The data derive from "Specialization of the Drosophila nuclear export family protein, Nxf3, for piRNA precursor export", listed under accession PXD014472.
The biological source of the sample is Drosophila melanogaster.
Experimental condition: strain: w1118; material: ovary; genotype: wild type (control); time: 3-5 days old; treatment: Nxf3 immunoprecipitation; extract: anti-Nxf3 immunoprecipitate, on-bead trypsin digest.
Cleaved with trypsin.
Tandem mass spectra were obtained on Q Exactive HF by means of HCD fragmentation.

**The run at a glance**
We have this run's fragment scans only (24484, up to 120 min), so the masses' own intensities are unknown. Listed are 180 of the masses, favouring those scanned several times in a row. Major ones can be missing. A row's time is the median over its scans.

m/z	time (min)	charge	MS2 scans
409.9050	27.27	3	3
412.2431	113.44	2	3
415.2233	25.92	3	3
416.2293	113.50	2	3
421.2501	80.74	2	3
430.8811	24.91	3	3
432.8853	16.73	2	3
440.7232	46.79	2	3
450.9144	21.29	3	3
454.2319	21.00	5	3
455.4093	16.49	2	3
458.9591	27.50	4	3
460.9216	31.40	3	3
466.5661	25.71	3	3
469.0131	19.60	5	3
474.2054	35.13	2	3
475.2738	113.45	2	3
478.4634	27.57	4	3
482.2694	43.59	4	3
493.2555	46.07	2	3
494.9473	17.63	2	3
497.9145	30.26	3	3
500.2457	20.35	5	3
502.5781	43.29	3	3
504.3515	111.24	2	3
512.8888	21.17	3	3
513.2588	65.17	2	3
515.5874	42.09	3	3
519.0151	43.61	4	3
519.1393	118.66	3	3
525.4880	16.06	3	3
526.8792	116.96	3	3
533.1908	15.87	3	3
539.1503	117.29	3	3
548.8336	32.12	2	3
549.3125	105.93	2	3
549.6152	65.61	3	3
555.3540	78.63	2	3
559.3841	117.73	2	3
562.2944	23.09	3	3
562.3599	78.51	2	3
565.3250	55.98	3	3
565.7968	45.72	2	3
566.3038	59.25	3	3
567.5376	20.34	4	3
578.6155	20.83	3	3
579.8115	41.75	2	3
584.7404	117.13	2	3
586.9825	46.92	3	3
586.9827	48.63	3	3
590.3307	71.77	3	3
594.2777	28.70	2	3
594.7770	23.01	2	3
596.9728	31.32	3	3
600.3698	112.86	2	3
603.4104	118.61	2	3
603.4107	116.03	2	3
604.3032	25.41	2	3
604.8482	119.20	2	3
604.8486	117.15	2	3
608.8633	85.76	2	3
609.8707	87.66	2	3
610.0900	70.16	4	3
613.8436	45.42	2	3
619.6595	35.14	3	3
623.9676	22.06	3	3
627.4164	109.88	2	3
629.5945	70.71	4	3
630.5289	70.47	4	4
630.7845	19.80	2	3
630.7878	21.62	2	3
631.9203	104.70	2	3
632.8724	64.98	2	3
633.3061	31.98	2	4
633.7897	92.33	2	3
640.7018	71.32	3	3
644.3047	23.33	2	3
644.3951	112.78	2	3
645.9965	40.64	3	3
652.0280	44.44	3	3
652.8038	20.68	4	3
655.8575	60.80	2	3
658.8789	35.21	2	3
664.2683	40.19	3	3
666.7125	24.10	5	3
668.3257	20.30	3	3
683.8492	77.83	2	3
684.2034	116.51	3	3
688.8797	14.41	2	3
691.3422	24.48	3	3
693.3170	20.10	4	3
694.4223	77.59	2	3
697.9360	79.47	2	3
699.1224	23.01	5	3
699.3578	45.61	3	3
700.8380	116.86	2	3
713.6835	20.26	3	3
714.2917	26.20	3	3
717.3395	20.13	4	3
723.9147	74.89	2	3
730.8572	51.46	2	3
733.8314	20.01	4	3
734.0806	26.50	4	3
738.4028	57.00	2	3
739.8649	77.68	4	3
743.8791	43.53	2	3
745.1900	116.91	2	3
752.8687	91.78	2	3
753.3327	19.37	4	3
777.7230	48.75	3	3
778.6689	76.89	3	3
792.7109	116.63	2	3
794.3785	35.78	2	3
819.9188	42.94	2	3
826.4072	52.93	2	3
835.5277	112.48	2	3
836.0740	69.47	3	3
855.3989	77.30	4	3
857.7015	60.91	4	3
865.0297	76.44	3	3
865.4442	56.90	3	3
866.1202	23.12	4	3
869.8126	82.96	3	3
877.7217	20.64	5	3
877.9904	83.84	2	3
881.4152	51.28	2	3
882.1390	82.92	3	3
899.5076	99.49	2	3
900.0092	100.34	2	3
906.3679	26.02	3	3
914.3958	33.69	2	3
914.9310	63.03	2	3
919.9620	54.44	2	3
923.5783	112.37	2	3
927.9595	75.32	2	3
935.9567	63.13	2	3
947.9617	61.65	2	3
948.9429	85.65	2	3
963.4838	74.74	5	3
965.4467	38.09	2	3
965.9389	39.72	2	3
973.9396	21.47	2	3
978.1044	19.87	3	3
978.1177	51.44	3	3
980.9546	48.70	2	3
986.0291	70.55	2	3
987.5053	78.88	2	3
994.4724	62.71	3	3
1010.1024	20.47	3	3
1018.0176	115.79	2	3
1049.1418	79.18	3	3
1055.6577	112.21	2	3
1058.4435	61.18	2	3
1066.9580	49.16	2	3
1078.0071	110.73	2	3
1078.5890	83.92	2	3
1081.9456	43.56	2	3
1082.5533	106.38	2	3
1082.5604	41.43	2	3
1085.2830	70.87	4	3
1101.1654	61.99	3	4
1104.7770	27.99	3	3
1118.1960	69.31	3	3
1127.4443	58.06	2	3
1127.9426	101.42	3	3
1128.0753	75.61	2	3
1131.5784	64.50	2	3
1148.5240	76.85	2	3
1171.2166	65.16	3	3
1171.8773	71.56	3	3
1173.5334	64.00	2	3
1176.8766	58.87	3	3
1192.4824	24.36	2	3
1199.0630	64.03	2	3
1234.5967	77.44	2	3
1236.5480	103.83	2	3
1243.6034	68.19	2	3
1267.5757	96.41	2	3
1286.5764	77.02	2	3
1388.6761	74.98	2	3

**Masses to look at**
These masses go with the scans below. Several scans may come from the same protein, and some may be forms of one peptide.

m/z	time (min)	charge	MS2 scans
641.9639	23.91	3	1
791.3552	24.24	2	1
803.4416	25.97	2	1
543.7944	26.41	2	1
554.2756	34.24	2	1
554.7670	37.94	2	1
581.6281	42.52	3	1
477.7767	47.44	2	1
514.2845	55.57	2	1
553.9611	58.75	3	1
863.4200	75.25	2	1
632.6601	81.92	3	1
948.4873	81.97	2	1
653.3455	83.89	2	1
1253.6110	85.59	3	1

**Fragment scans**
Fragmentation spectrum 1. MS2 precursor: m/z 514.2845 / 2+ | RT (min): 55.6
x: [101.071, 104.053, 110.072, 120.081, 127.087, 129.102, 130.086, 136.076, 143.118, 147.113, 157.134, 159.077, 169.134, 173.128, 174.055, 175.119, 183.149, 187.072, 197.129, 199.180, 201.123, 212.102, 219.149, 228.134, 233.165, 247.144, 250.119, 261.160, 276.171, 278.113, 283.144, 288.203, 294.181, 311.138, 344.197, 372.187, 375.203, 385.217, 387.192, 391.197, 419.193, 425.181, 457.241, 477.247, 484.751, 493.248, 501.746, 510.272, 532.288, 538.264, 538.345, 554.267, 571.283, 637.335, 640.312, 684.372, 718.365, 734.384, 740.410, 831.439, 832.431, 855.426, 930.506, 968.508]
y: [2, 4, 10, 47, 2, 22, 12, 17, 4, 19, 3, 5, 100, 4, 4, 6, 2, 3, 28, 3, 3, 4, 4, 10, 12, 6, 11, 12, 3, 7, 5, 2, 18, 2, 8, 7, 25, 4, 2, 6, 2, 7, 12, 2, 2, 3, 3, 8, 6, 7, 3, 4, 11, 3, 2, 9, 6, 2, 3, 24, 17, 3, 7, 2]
Labelled peaks: 147.113 (y1), 294.181 (y2), 457.241 (y3), 571.283 (y4), 684.372 (y5), 831.439 (y6), 930.506 (y7), 197.129 (b2), 344.197 (b3), 734.384 (b6), 129.102 (y1-H2O), 130.086 (y1-NH3), 276.171 (y2-H2O), 554.267 (y4-NH3), 169.134 (a2), 219.149 (internal VF-CO), 228.134 (internal LN), 233.165 (internal FL-CO), 247.144 (internal VF), 250.119 (internal NY-CO), 261.160 (internal FL), 278.113 (internal NY), 283.144 (internal YF-CO), 311.138 (internal YF), 375.203 (internal FLN), 391.197 (internal LNY), 425.181 (internal NYF), 538.264 (internal FLNY), 120.081 (imm(F)), 136.076 (imm(Y))
First choice: PVFLNYFK
Probability: 0.99
From: Maternal protein exuperantia (exu, P28750)

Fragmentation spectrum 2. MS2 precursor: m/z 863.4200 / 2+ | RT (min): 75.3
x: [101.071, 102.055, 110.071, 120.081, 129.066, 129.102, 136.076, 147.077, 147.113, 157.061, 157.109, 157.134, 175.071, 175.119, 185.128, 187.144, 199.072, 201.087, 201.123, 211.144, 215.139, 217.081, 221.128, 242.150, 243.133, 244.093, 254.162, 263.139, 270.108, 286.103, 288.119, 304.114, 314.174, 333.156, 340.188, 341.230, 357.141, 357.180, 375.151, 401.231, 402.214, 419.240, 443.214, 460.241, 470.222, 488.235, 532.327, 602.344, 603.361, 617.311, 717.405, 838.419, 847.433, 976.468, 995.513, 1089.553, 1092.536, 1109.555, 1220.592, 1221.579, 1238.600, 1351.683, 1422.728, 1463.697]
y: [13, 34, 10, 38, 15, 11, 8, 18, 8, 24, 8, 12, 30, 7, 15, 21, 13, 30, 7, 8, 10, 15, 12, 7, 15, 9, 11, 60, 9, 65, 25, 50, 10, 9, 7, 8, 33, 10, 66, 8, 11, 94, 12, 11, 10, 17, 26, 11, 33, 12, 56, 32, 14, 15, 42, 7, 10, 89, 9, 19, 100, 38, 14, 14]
Labelled peaks: 263.139 (y2), 419.240 (y3), 532.327 (y4), 603.361 (y5), 717.405 (y6), 995.513 (y8), 1109.555 (y9), 1238.600 (y10), 1351.683 (y11), 1422.728 (y12), 175.071 (b2), 304.114 (b3), 375.151 (b4), 488.235 (b5), 1463.697 (b13), 401.231 (y3-H2O), 402.214 (y3-NH3), 1092.536 (y9-NH3), 1220.592 (y10-H2O), 1221.579 (y10-NH3), 157.061 (b2-H2O), 286.103 (b3-H2O), 357.141 (b4-H2O), 470.222 (b5-H2O), 147.077 (a2), 460.241 (a5), 157.134 (internal AL-CO), 185.128 (internal AL), 199.072 (internal SE-H2O), 201.087 (internal EA), 215.139 (internal LE-CO), 217.081 (internal SE), 243.133 (internal LE), 244.093 (internal EN), 254.162 (internal RP), 270.108 (internal SEA-H2O), 288.119 (internal SEA), 314.174 (internal EAL), 333.156 (internal FNA), 341.230 (internal AIR), 357.180 (internal LEN), 443.214 (internal EALE), 102.055 (imm(E)), 120.081 (imm(F))
First choice: SSEALENMFNAIRPF
Probability: 0.99
From: Maternal protein exuperantia (exu, P28750)

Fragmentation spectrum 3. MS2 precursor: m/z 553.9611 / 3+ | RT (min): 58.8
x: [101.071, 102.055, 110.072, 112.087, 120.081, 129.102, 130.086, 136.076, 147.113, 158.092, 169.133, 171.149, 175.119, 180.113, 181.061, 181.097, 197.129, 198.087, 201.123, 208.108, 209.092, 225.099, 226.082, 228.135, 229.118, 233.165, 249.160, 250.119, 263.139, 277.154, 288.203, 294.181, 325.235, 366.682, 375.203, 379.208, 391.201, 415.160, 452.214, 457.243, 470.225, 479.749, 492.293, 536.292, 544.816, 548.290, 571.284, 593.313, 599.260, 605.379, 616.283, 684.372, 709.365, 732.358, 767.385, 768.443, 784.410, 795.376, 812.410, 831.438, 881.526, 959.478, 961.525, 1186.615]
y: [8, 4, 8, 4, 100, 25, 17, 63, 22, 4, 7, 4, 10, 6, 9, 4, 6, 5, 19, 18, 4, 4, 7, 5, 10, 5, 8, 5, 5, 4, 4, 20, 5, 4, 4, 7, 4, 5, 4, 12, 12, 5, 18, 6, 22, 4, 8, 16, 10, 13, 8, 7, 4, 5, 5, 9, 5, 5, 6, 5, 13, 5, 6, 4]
Relative to scan 1, the neutral mass is about 632.31 Da heavier. Recurring here: scan 1's y1, y2, y3, y4, y5 and y6.
Labelled peaks: 147.113 (y1), 294.181 (y2), 457.243 (y3), 571.284 (y4), 684.372 (y5), 831.438 (y6), 129.102 (y1-H2O), 130.086 (y1-NH3), 277.154 (y2-NH3), 225.099 (b2-H2O), 226.082 (b2-NH3), 616.283 (b5-NH3), 812.410 (b7-NH3), 959.478 (b8-NH3), 479.749 (b8-H2O²⁺), 536.292 (b9-H2O²⁺), 593.313 (b10-H2O²⁺), 101.071 (a1), 169.133 (internal PV-CO), 197.129 (internal PV), 228.135 (internal LN), 375.203 (internal FLN), 112.087 (imm(R-NH3)), 120.081 (imm(F)), 136.076 (imm(Y))
First choice: QNSFRPVFLNYFK
Probability: 0.99
From: Maternal protein exuperantia (exu, P28750)

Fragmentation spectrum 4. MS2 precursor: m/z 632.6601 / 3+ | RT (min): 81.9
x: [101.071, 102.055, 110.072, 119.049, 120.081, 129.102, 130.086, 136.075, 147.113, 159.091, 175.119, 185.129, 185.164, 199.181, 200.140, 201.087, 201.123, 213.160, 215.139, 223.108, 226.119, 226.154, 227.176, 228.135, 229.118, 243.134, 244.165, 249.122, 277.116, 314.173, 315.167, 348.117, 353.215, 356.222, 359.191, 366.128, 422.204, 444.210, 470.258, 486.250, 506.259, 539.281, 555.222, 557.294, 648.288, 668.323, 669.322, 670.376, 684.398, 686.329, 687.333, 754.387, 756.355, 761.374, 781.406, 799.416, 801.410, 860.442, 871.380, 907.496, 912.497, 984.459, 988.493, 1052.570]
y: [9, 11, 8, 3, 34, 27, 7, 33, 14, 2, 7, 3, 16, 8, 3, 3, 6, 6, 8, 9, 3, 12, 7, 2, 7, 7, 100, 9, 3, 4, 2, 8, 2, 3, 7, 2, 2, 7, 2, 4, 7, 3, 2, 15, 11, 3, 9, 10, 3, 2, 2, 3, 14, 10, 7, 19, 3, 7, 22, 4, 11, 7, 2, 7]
Labelled peaks: 147.113 (y1), 244.165 (y2), 359.191 (y3), 506.259 (y4), 669.322 (y5), 756.355 (y6), 871.380 (y7), 984.459 (y8), 315.167 (b3), 444.210 (b4), 557.294 (b5), 670.376 (b6), 799.416 (b7), 912.497 (b8), 129.102 (y1-H2O), 130.086 (y1-NH3), 226.154 (y2-H2O), 226.119 (b2-H2O), 539.281 (b5-H2O), 781.406 (b7-H2O), 199.181 (internal LL-CO), 200.140 (internal KA), 201.087 (internal AE), 201.123 (internal LD-CO), 215.139 (internal EL-CO), 227.176 (internal LL), 229.118 (internal LD), 243.134 (internal EL), 314.173 (internal AEL), 348.117 (internal DSY-H2O), 366.128 (internal DSY), 102.055 (imm(E)), 120.081 (imm(F)), 136.075 (imm(Y))
First choice: DKAELLELLDSYFDPK
Probability: 0.99
From: Maternal protein exuperantia (exu, P28750)

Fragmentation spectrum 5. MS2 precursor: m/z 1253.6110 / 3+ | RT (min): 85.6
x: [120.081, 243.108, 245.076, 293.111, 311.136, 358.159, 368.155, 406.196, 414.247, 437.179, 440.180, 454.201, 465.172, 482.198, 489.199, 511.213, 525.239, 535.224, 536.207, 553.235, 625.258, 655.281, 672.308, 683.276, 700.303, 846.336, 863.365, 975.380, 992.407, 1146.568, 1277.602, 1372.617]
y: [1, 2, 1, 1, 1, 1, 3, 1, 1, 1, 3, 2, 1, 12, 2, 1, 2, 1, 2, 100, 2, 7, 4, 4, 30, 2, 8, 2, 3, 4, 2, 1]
Labelled peaks: 414.247 (y4), 1146.568 (y10), 1277.602 (y11), 489.199 (b4), 120.081 (imm(F))
First choice: LMDEIVQLAAYTPTDHFEQYIMPYMNLNPAAR picked at isotope +3
Probability: 0.55
Close rivals: something else (0.45)
From: Maternal protein exuperantia (exu, P28750), if the peptide is right

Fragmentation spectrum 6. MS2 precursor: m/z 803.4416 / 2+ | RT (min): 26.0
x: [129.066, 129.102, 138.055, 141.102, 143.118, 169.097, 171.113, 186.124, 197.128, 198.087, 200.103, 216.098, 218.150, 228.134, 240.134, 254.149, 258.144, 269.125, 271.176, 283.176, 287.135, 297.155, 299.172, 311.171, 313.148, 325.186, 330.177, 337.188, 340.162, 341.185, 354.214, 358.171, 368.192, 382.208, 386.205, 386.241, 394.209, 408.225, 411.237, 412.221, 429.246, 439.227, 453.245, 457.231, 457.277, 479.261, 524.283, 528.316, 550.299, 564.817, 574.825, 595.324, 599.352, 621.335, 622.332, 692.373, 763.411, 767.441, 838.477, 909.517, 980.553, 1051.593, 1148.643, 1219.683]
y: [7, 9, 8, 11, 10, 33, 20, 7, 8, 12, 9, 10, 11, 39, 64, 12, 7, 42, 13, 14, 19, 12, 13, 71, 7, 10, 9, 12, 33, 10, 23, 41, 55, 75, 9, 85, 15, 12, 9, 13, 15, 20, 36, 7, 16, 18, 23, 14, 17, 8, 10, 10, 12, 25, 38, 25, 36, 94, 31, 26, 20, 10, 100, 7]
Labelled peaks: -
First choice: unknown

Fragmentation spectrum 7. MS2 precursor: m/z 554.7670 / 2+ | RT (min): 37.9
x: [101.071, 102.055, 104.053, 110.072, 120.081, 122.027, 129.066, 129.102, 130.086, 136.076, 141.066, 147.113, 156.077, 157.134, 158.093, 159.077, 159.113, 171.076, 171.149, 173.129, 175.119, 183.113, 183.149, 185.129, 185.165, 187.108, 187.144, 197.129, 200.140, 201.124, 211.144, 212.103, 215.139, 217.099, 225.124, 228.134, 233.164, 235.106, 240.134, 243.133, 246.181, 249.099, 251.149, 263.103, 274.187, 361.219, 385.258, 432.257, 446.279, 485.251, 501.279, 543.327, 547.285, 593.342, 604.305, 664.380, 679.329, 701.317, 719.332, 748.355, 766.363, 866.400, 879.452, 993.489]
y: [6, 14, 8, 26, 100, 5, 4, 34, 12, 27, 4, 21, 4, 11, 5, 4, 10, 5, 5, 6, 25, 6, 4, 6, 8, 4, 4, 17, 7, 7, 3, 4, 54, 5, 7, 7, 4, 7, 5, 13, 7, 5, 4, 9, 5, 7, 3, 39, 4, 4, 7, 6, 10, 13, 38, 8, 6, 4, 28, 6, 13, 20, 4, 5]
Labelled peaks: 175.119 (y1), 274.187 (y2), 361.219 (y3), 432.257 (y4), 547.285 (y5), 604.305 (y6), 719.332 (y7), 866.400 (y8), 243.133 (b2), 158.093 (y1-NH3), 701.317 (y7-H2O), 225.124 (b2-H2O), 102.055 (a1), 215.139 (a2), 141.066 (internal AS-H2O), 159.077 (internal AS), 159.113 (internal SV-CO), 187.108 (internal SV), 235.106 (internal FD-CO), 263.103 (internal FD), 120.081 (imm(F))
First choice: ELFDGN(deam)ASVR
Probability: 0.99
From: Maternal protein exuperantia (exu, P28750)

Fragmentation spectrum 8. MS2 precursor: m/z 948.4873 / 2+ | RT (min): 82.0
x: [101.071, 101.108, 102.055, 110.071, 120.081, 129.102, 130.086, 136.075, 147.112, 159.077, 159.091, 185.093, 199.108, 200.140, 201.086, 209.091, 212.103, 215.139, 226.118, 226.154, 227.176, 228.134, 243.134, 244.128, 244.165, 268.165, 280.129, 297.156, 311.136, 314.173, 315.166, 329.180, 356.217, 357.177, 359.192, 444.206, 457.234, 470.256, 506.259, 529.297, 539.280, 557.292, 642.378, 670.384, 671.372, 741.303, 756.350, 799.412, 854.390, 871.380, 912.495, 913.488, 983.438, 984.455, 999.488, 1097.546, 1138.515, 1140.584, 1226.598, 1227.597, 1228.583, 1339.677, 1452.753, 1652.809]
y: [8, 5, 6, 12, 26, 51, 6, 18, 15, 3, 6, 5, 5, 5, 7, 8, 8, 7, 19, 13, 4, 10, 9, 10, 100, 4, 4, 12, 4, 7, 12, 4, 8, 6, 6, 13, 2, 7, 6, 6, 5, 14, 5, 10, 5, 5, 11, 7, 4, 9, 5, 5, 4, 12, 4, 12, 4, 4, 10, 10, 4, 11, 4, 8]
Same neutral mass as scan 4, at another charge and at about the same time. Recurring here: scan 4's b8, y1, y2, y3, y4, y6, y7 and y8.
Labelled peaks: 147.112 (y1), 244.165 (y2), 359.192 (y3), 506.259 (y4), 756.350 (y6), 871.380 (y7), 984.455 (y8), 1097.546 (y9), 1226.598 (y10), 1339.677 (y11), 1452.753 (y12), 244.128 (b2), 315.166 (b3), 444.206 (b4), 557.292 (b5), 670.384 (b6), 799.412 (b7), 912.495 (b8), 1652.809 (b14), 129.102 (y1-H2O), 130.086 (y1-NH3), 226.154 (y2-H2O), 226.118 (b2-H2O), 297.156 (b3-H2O), 539.280 (b5-H2O), 529.297 (a5), 642.378 (a6), 200.140 (internal KA), 201.086 (internal AE), 215.139 (internal EL-CO), 227.176 (internal LL), 243.134 (internal EL), 311.136 (internal YF), 314.173 (internal AEL), 329.180 (internal KAE), 356.217 (internal ELL), 101.108 (imm(K)), 102.055 (imm(E)), 120.081 (imm(F)), 136.075 (imm(Y)), 1227.597 (y10 M+1)
First choice: DKAELLELLDSYFDPK
Probability: 0.99
From: Maternal protein exuperantia (exu, P28750)

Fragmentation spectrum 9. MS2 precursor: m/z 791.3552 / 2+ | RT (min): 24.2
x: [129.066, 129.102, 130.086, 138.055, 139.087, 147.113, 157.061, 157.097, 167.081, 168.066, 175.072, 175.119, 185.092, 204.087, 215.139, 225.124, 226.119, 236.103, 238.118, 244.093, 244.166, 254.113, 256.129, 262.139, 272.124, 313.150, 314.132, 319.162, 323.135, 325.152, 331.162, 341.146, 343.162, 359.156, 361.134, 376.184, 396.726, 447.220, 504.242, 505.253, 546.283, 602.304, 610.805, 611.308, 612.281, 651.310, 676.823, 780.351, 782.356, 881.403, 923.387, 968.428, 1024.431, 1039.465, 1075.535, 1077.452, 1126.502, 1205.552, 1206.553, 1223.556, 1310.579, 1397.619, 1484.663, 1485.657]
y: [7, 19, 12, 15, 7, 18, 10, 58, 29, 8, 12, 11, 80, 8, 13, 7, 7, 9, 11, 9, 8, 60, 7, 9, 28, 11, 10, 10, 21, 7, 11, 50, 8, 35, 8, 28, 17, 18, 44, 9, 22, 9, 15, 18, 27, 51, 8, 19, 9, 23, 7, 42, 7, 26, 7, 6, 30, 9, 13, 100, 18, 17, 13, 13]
Labelled peaks: 147.113 (y1), 262.139 (y2), 319.162 (y3), 376.184 (y4), 447.220 (y5), 504.242 (y6), 651.310 (y7), 780.351 (y8), 881.403 (y9), 968.428 (y10), 1039.465 (y11), 1126.502 (y12), 1223.556 (y13), 612.281 (y13²⁺), 1310.579 (y14), 1397.619 (y15), 1484.663 (y16), 185.092 (b2), 272.124 (b3), 359.156 (b4), 129.102 (y1-H2O), 130.086 (y1-NH3), 1205.552 (y13-H2O), 167.081 (b2-H2O), 254.113 (b3-H2O), 341.146 (b4-H2O), 157.097 (a2), 331.162 (a4), 782.356 (precursor-H2O²⁺), 129.066 (internal GA), 157.061 (internal SS-H2O), 175.072 (internal SS), 238.118 (internal PSA-H2O), 256.129 (internal PSA), 343.162 (internal SPSA), 1206.553 (y13-H2O M+1), 1485.657 (y16 M+1)
First choice: PSSSPSASTEFGAGGDK
Probability: 0.99
From: Maternal protein exuperantia (exu, P28750)

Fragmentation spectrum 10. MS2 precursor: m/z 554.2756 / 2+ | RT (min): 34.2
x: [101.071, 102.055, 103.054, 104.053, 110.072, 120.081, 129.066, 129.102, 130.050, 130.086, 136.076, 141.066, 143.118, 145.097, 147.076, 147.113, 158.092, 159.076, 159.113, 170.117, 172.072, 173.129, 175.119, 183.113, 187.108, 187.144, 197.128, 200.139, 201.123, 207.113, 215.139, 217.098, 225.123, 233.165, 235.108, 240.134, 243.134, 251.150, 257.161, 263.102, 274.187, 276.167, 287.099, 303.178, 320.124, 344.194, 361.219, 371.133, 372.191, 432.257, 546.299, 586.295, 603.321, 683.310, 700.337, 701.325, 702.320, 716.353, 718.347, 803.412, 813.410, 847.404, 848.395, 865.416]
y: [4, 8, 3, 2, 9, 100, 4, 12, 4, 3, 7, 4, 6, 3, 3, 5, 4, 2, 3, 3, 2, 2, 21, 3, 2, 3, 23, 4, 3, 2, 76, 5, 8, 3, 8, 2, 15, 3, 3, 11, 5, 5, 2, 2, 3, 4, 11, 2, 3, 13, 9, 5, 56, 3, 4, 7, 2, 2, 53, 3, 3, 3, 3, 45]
Compared with scan 7, the neutral mass is about 0.98 Da lighter. The peaks in common include scan 7's b2, y1, y2, y3 and y4. Shifted by that mass: that scan's y5 to 546.299, y6 to 603.321, y7 to 718.347, y8 to 865.416.
Labelled peaks: 175.119 (y1), 274.187 (y2), 361.219 (y3), 432.257 (y4), 546.299 (y5), 603.321 (y6), 718.347 (y7), 865.416 (y8), 243.134 (b2), 158.092 (y1-NH3), 257.161 (y2-NH3), 344.194 (y3-NH3), 586.295 (y6-NH3), 700.337 (y7-H2O), 701.325 (y7-NH3), 847.404 (y8-H2O), 848.395 (y8-NH3), 225.123 (b2-H2O), 372.191 (b3-H2O), 102.055 (a1), 215.139 (a2), 141.066 (internal AS-H2O), 159.076 (internal AS), 159.113 (internal SV-CO), 172.072 (internal GN), 187.108 (internal SV), 235.108 (internal FD-CO), 263.102 (internal FD), 287.099 (internal DGN), 320.124 (internal FDG), 120.081 (imm(F))
First choice: ELFDGNASVR
Probability: 0.99
From: Maternal protein exuperantia (exu, P28750)

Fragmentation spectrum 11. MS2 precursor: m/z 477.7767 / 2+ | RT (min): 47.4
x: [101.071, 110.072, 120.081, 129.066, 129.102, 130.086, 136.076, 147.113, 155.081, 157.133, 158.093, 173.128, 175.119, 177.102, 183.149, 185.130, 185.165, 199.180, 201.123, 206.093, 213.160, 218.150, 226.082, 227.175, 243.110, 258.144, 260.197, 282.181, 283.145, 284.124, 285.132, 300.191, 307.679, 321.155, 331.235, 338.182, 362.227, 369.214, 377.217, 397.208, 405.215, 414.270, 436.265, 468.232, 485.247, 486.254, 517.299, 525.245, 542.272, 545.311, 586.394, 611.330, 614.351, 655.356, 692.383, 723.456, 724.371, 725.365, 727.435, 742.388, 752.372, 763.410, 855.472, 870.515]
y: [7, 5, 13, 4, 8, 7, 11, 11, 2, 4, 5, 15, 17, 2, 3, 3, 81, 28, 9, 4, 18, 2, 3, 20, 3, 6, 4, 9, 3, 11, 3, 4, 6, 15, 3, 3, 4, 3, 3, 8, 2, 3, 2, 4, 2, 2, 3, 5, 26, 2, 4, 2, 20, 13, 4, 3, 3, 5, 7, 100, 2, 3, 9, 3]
Labelled peaks: 175.119 (y1), 338.182 (y2), 485.247 (y3), 542.272 (y4), 655.356 (y5), 742.388 (y6), 855.472 (y7), 213.160 (b2), 300.191 (b3), 158.093 (y1-NH3), 321.155 (y2-NH3), 525.245 (y4-NH3), 724.371 (y6-H2O), 725.365 (y6-NH3), 282.181 (b3-H2O), 185.165 (a2), 173.128 (internal IS-CO), 201.123 (internal IS), 258.144 (internal SIG), 405.215 (internal SIGF), 120.081 (imm(F)), 136.076 (imm(Y))
First choice: VISIGFYR
Probability: 0.99
From: Maternal protein exuperantia (exu, P28750)

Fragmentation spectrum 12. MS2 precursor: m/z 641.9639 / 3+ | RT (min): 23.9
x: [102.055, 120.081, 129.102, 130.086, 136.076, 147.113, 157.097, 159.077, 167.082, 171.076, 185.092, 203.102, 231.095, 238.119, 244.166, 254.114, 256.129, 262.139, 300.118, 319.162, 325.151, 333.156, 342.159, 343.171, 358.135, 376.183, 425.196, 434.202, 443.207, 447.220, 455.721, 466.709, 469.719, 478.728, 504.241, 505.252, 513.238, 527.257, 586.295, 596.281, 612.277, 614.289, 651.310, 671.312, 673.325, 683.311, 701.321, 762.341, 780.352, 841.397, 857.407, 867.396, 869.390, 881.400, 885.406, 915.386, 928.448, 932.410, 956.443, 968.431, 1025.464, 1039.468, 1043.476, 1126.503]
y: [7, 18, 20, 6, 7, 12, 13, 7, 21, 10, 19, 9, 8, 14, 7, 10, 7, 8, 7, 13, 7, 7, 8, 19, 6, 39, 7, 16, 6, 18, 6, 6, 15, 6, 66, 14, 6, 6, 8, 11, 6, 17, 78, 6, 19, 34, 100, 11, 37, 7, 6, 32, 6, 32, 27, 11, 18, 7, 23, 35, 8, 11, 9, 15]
Compared with scan 9, this peptide measures about 342.17 Da heavier. Shared peaks include that scan's y6, y7, y8, y9, y10, y11, y12 and y13²⁺. Moved by the same mass: scan 9's b2 to 527.257 (b5 here), b3 to 614.289 (b6 here), b4 to 701.321 (b7 here).
Labelled peaks: 147.113 (y1), 262.139 (y2), 319.162 (y3), 376.183 (y4), 447.220 (y5), 504.241 (y6), 651.310 (y7), 780.352 (y8), 881.400 (y9), 968.431 (y10), 1039.468 (y11), 1126.503 (y12), 612.277 (y13²⁺), 343.171 (b3), 527.257 (b5), 614.289 (b6), 701.321 (b7), 885.406 (b9), 443.207 (b9²⁺), 956.443 (b10), 478.728 (b10²⁺), 1043.476 (b11), 129.102 (y1-H2O), 130.086 (y1-NH3), 762.341 (y8-H2O), 596.281 (b6-H2O), 683.311 (b7-H2O), 342.159 (b7-H2O²⁺), 867.396 (b9-H2O), 434.202 (b9-H2O²⁺), 469.719 (b10-H2O²⁺), 1025.464 (b11-H2O), 513.238 (b11-H2O²⁺), 159.077 (a2), 586.295 (a6), 673.325 (a7), 857.407 (a9), 928.448 (a10), 157.097 (internal PS-CO), 167.082 (internal PS-H2O), 185.092 (internal PS), 238.119 (internal PSA-H2O), 256.129 (internal PSA), 333.156 (internal FGAG), 102.055 (imm(E)), 120.081 (imm(F))
First choice: DARPSSSPSASTEFGAGGDK
Probability: 0.99
From: Maternal protein exuperantia (exu, P28750)

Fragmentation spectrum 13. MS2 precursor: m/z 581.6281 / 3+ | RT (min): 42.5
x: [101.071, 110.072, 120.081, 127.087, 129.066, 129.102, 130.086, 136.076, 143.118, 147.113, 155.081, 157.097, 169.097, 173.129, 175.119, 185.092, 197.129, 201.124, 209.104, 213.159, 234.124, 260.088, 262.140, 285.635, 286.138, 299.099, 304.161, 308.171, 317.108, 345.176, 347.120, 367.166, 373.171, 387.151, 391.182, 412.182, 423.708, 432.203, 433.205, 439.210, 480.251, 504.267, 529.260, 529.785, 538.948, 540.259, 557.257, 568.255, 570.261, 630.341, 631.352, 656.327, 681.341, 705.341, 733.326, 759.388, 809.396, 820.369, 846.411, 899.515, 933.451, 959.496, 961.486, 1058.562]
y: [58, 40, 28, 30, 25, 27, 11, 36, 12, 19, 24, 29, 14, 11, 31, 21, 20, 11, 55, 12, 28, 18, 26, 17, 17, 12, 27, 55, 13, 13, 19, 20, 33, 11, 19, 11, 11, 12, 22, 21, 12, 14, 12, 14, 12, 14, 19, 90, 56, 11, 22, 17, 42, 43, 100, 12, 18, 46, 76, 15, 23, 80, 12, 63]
Labelled peaks: 175.119 (y1), 304.161 (y2), 433.205 (y3), 570.261 (y4), 285.635 (y4²⁺), 733.326 (y5), 367.166 (y5²⁺), 846.411 (y6), 423.708 (y6²⁺), 959.496 (y7), 480.251 (y7²⁺), 1058.562 (y8), 529.785 (y8²⁺), 759.388 (y13²⁺), 129.066 (b2), 101.071 (a2), 127.087 (internal GP-CO), 155.081 (internal GP), 157.097 (internal PS-CO), 185.092 (internal PS), 213.159 (internal IV), 260.088 (internal SDG), 286.138 (internal DGI), 347.120 (internal SSDG), 373.171 (internal SDGI), 387.151 (internal PSSD), 557.257 (internal PSSDGI), 110.072 (imm(H)), 136.076 (imm(Y))
First choice: AGPSSDGIVLIYHEER
Probability: 0.99
From: Maternal protein exuperantia (exu, P28750)

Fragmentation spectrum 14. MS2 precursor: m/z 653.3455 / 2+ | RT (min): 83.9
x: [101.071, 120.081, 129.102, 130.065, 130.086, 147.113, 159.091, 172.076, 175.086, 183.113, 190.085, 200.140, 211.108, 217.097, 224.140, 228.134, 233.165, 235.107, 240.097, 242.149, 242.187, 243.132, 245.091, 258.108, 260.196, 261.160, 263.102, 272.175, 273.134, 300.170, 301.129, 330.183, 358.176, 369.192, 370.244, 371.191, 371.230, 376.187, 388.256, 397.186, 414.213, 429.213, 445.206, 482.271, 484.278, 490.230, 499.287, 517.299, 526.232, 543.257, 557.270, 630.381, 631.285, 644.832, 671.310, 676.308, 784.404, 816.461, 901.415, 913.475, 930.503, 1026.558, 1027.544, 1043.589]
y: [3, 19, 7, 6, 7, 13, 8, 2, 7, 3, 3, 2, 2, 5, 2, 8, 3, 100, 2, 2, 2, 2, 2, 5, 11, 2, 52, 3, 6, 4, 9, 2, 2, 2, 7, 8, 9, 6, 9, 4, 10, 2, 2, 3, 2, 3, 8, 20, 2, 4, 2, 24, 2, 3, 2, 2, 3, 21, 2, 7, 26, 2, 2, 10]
Labelled peaks: 147.113 (y1), 260.196 (y2), 388.256 (y3), 517.299 (y4), 630.381 (y5), 816.461 (y6), 930.503 (y7), 1043.589 (y8), 263.102 (b2), 376.187 (b3), 490.230 (b4), 676.308 (b5), 129.102 (y1-H2O), 130.086 (y1-NH3), 242.187 (y2-H2O), 370.244 (y3-H2O), 371.230 (y3-NH3), 499.287 (y4-H2O), 913.475 (y7-NH3), 1026.558 (y8-NH3), 245.091 (b2-H2O), 358.176 (b3-H2O), 901.415 (b7-NH3), 235.107 (a2), 644.832 (precursor-NH3²⁺), 200.140 (internal LN-CO), 228.134 (internal LN), 233.165 (internal FL-CO), 240.097 (internal EQ-H2O), 242.149 (internal QL), 243.132 (internal LE), 258.108 (internal EQ), 261.160 (internal FL), 272.175 (internal WL-CO), 273.134 (internal NW-CO), 300.170 (internal WL), 301.129 (internal NW), 371.191 (internal LEQ), 414.213 (internal LNW), 429.213 (internal WLE), 484.278 (internal LEQL), 543.257 (internal NWLE), 557.270 (internal WLEQ), 101.071 (imm(Q)), 120.081 (imm(F)), 159.091 (imm(W))
First choice: DFLNWLEQLK
Probability: 0.99
From: Maternal protein exuperantia (exu, P28750)

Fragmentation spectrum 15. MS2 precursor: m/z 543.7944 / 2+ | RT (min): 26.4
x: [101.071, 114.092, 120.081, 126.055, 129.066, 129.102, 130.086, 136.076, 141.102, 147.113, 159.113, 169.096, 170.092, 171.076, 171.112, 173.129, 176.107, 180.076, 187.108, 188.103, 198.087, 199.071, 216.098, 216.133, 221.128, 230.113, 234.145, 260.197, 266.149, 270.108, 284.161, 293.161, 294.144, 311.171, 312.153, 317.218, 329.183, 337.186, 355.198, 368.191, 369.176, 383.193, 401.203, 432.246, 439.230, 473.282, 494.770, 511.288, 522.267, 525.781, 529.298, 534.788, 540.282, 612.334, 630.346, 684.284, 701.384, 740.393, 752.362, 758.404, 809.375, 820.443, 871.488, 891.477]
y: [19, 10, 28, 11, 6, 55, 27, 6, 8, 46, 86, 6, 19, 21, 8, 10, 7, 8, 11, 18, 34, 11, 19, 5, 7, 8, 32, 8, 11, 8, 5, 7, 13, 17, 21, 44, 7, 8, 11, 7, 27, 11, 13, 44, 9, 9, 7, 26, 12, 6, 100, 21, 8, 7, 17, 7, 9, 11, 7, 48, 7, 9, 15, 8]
Labelled peaks: 147.113 (y1), 260.197 (y2), 317.218 (y3), 432.246 (y4), 529.298 (y5), 630.346 (y6), 701.384 (y7), 758.404 (y8), 871.488 (y9), 216.098 (b2), 329.183 (b3), 129.102 (y1-H2O), 130.086 (y1-NH3), 612.334 (y6-H2O), 740.393 (y8-H2O), 198.087 (b2-H2O), 199.071 (b2-NH3), 311.171 (b3-H2O), 312.153 (b3-NH3), 368.191 (b4-H2O), 369.176 (b4-NH3), 439.230 (b5-H2O), 540.282 (b6-H2O), 752.362 (b8-H2O), 809.375 (b9-H2O), 101.071 (a1), 188.103 (a2), 534.788 (precursor-H2O²⁺), 129.066 (internal GA), 171.112 (internal LG), 230.113 (internal GAT), 270.108 (internal PN(deam)G), 383.193 (internal PN(deam)GL)
First choice: QSLGATPN(deam)GLK
Probability: 0.99
From: Maternal protein exuperantia (exu, P28750)

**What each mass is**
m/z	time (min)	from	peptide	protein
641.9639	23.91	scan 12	DARPSSSPSASTEFGAGGDK	exu
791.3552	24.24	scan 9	PSSSPSASTEFGAGGDK	exu
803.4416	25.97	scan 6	unknown	-
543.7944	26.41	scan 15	QSLGATPN(deam)GLK	exu
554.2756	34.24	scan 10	ELFDGNASVR	exu
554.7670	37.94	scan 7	ELFDGN(deam)ASVR	exu
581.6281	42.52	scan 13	AGPSSDGIVLIYHEER	exu
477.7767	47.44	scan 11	VISIGFYR	exu
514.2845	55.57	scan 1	PVFLNYFK	exu
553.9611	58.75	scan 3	QNSFRPVFLNYFK	exu
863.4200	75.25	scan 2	SSEALENMFNAIRPF	exu
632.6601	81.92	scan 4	DKAELLELLDSYFDPK	exu
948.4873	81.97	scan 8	DKAELLELLDSYFDPK	exu
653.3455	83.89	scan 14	DFLNWLEQLK	exu
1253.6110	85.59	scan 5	LMDEIVQLAAYTPTDHFEQYIMPYMNLNPAAR picked at isotope +3 (uncertain)	exu, if the peptide is right

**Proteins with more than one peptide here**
- Scans 1, 2, 3, 4, 7, 8, 9, 10, 11, 12, 13, 14 and 15: 11 peptides of Maternal protein exuperantia (exu, P28750). These scans cover residues 85-92, 114-123, 126-141, 255-264, 286-300, 321-333, 385-400, 432-451 and 481-491 of its 532 residues. Scan 5 may belong here too.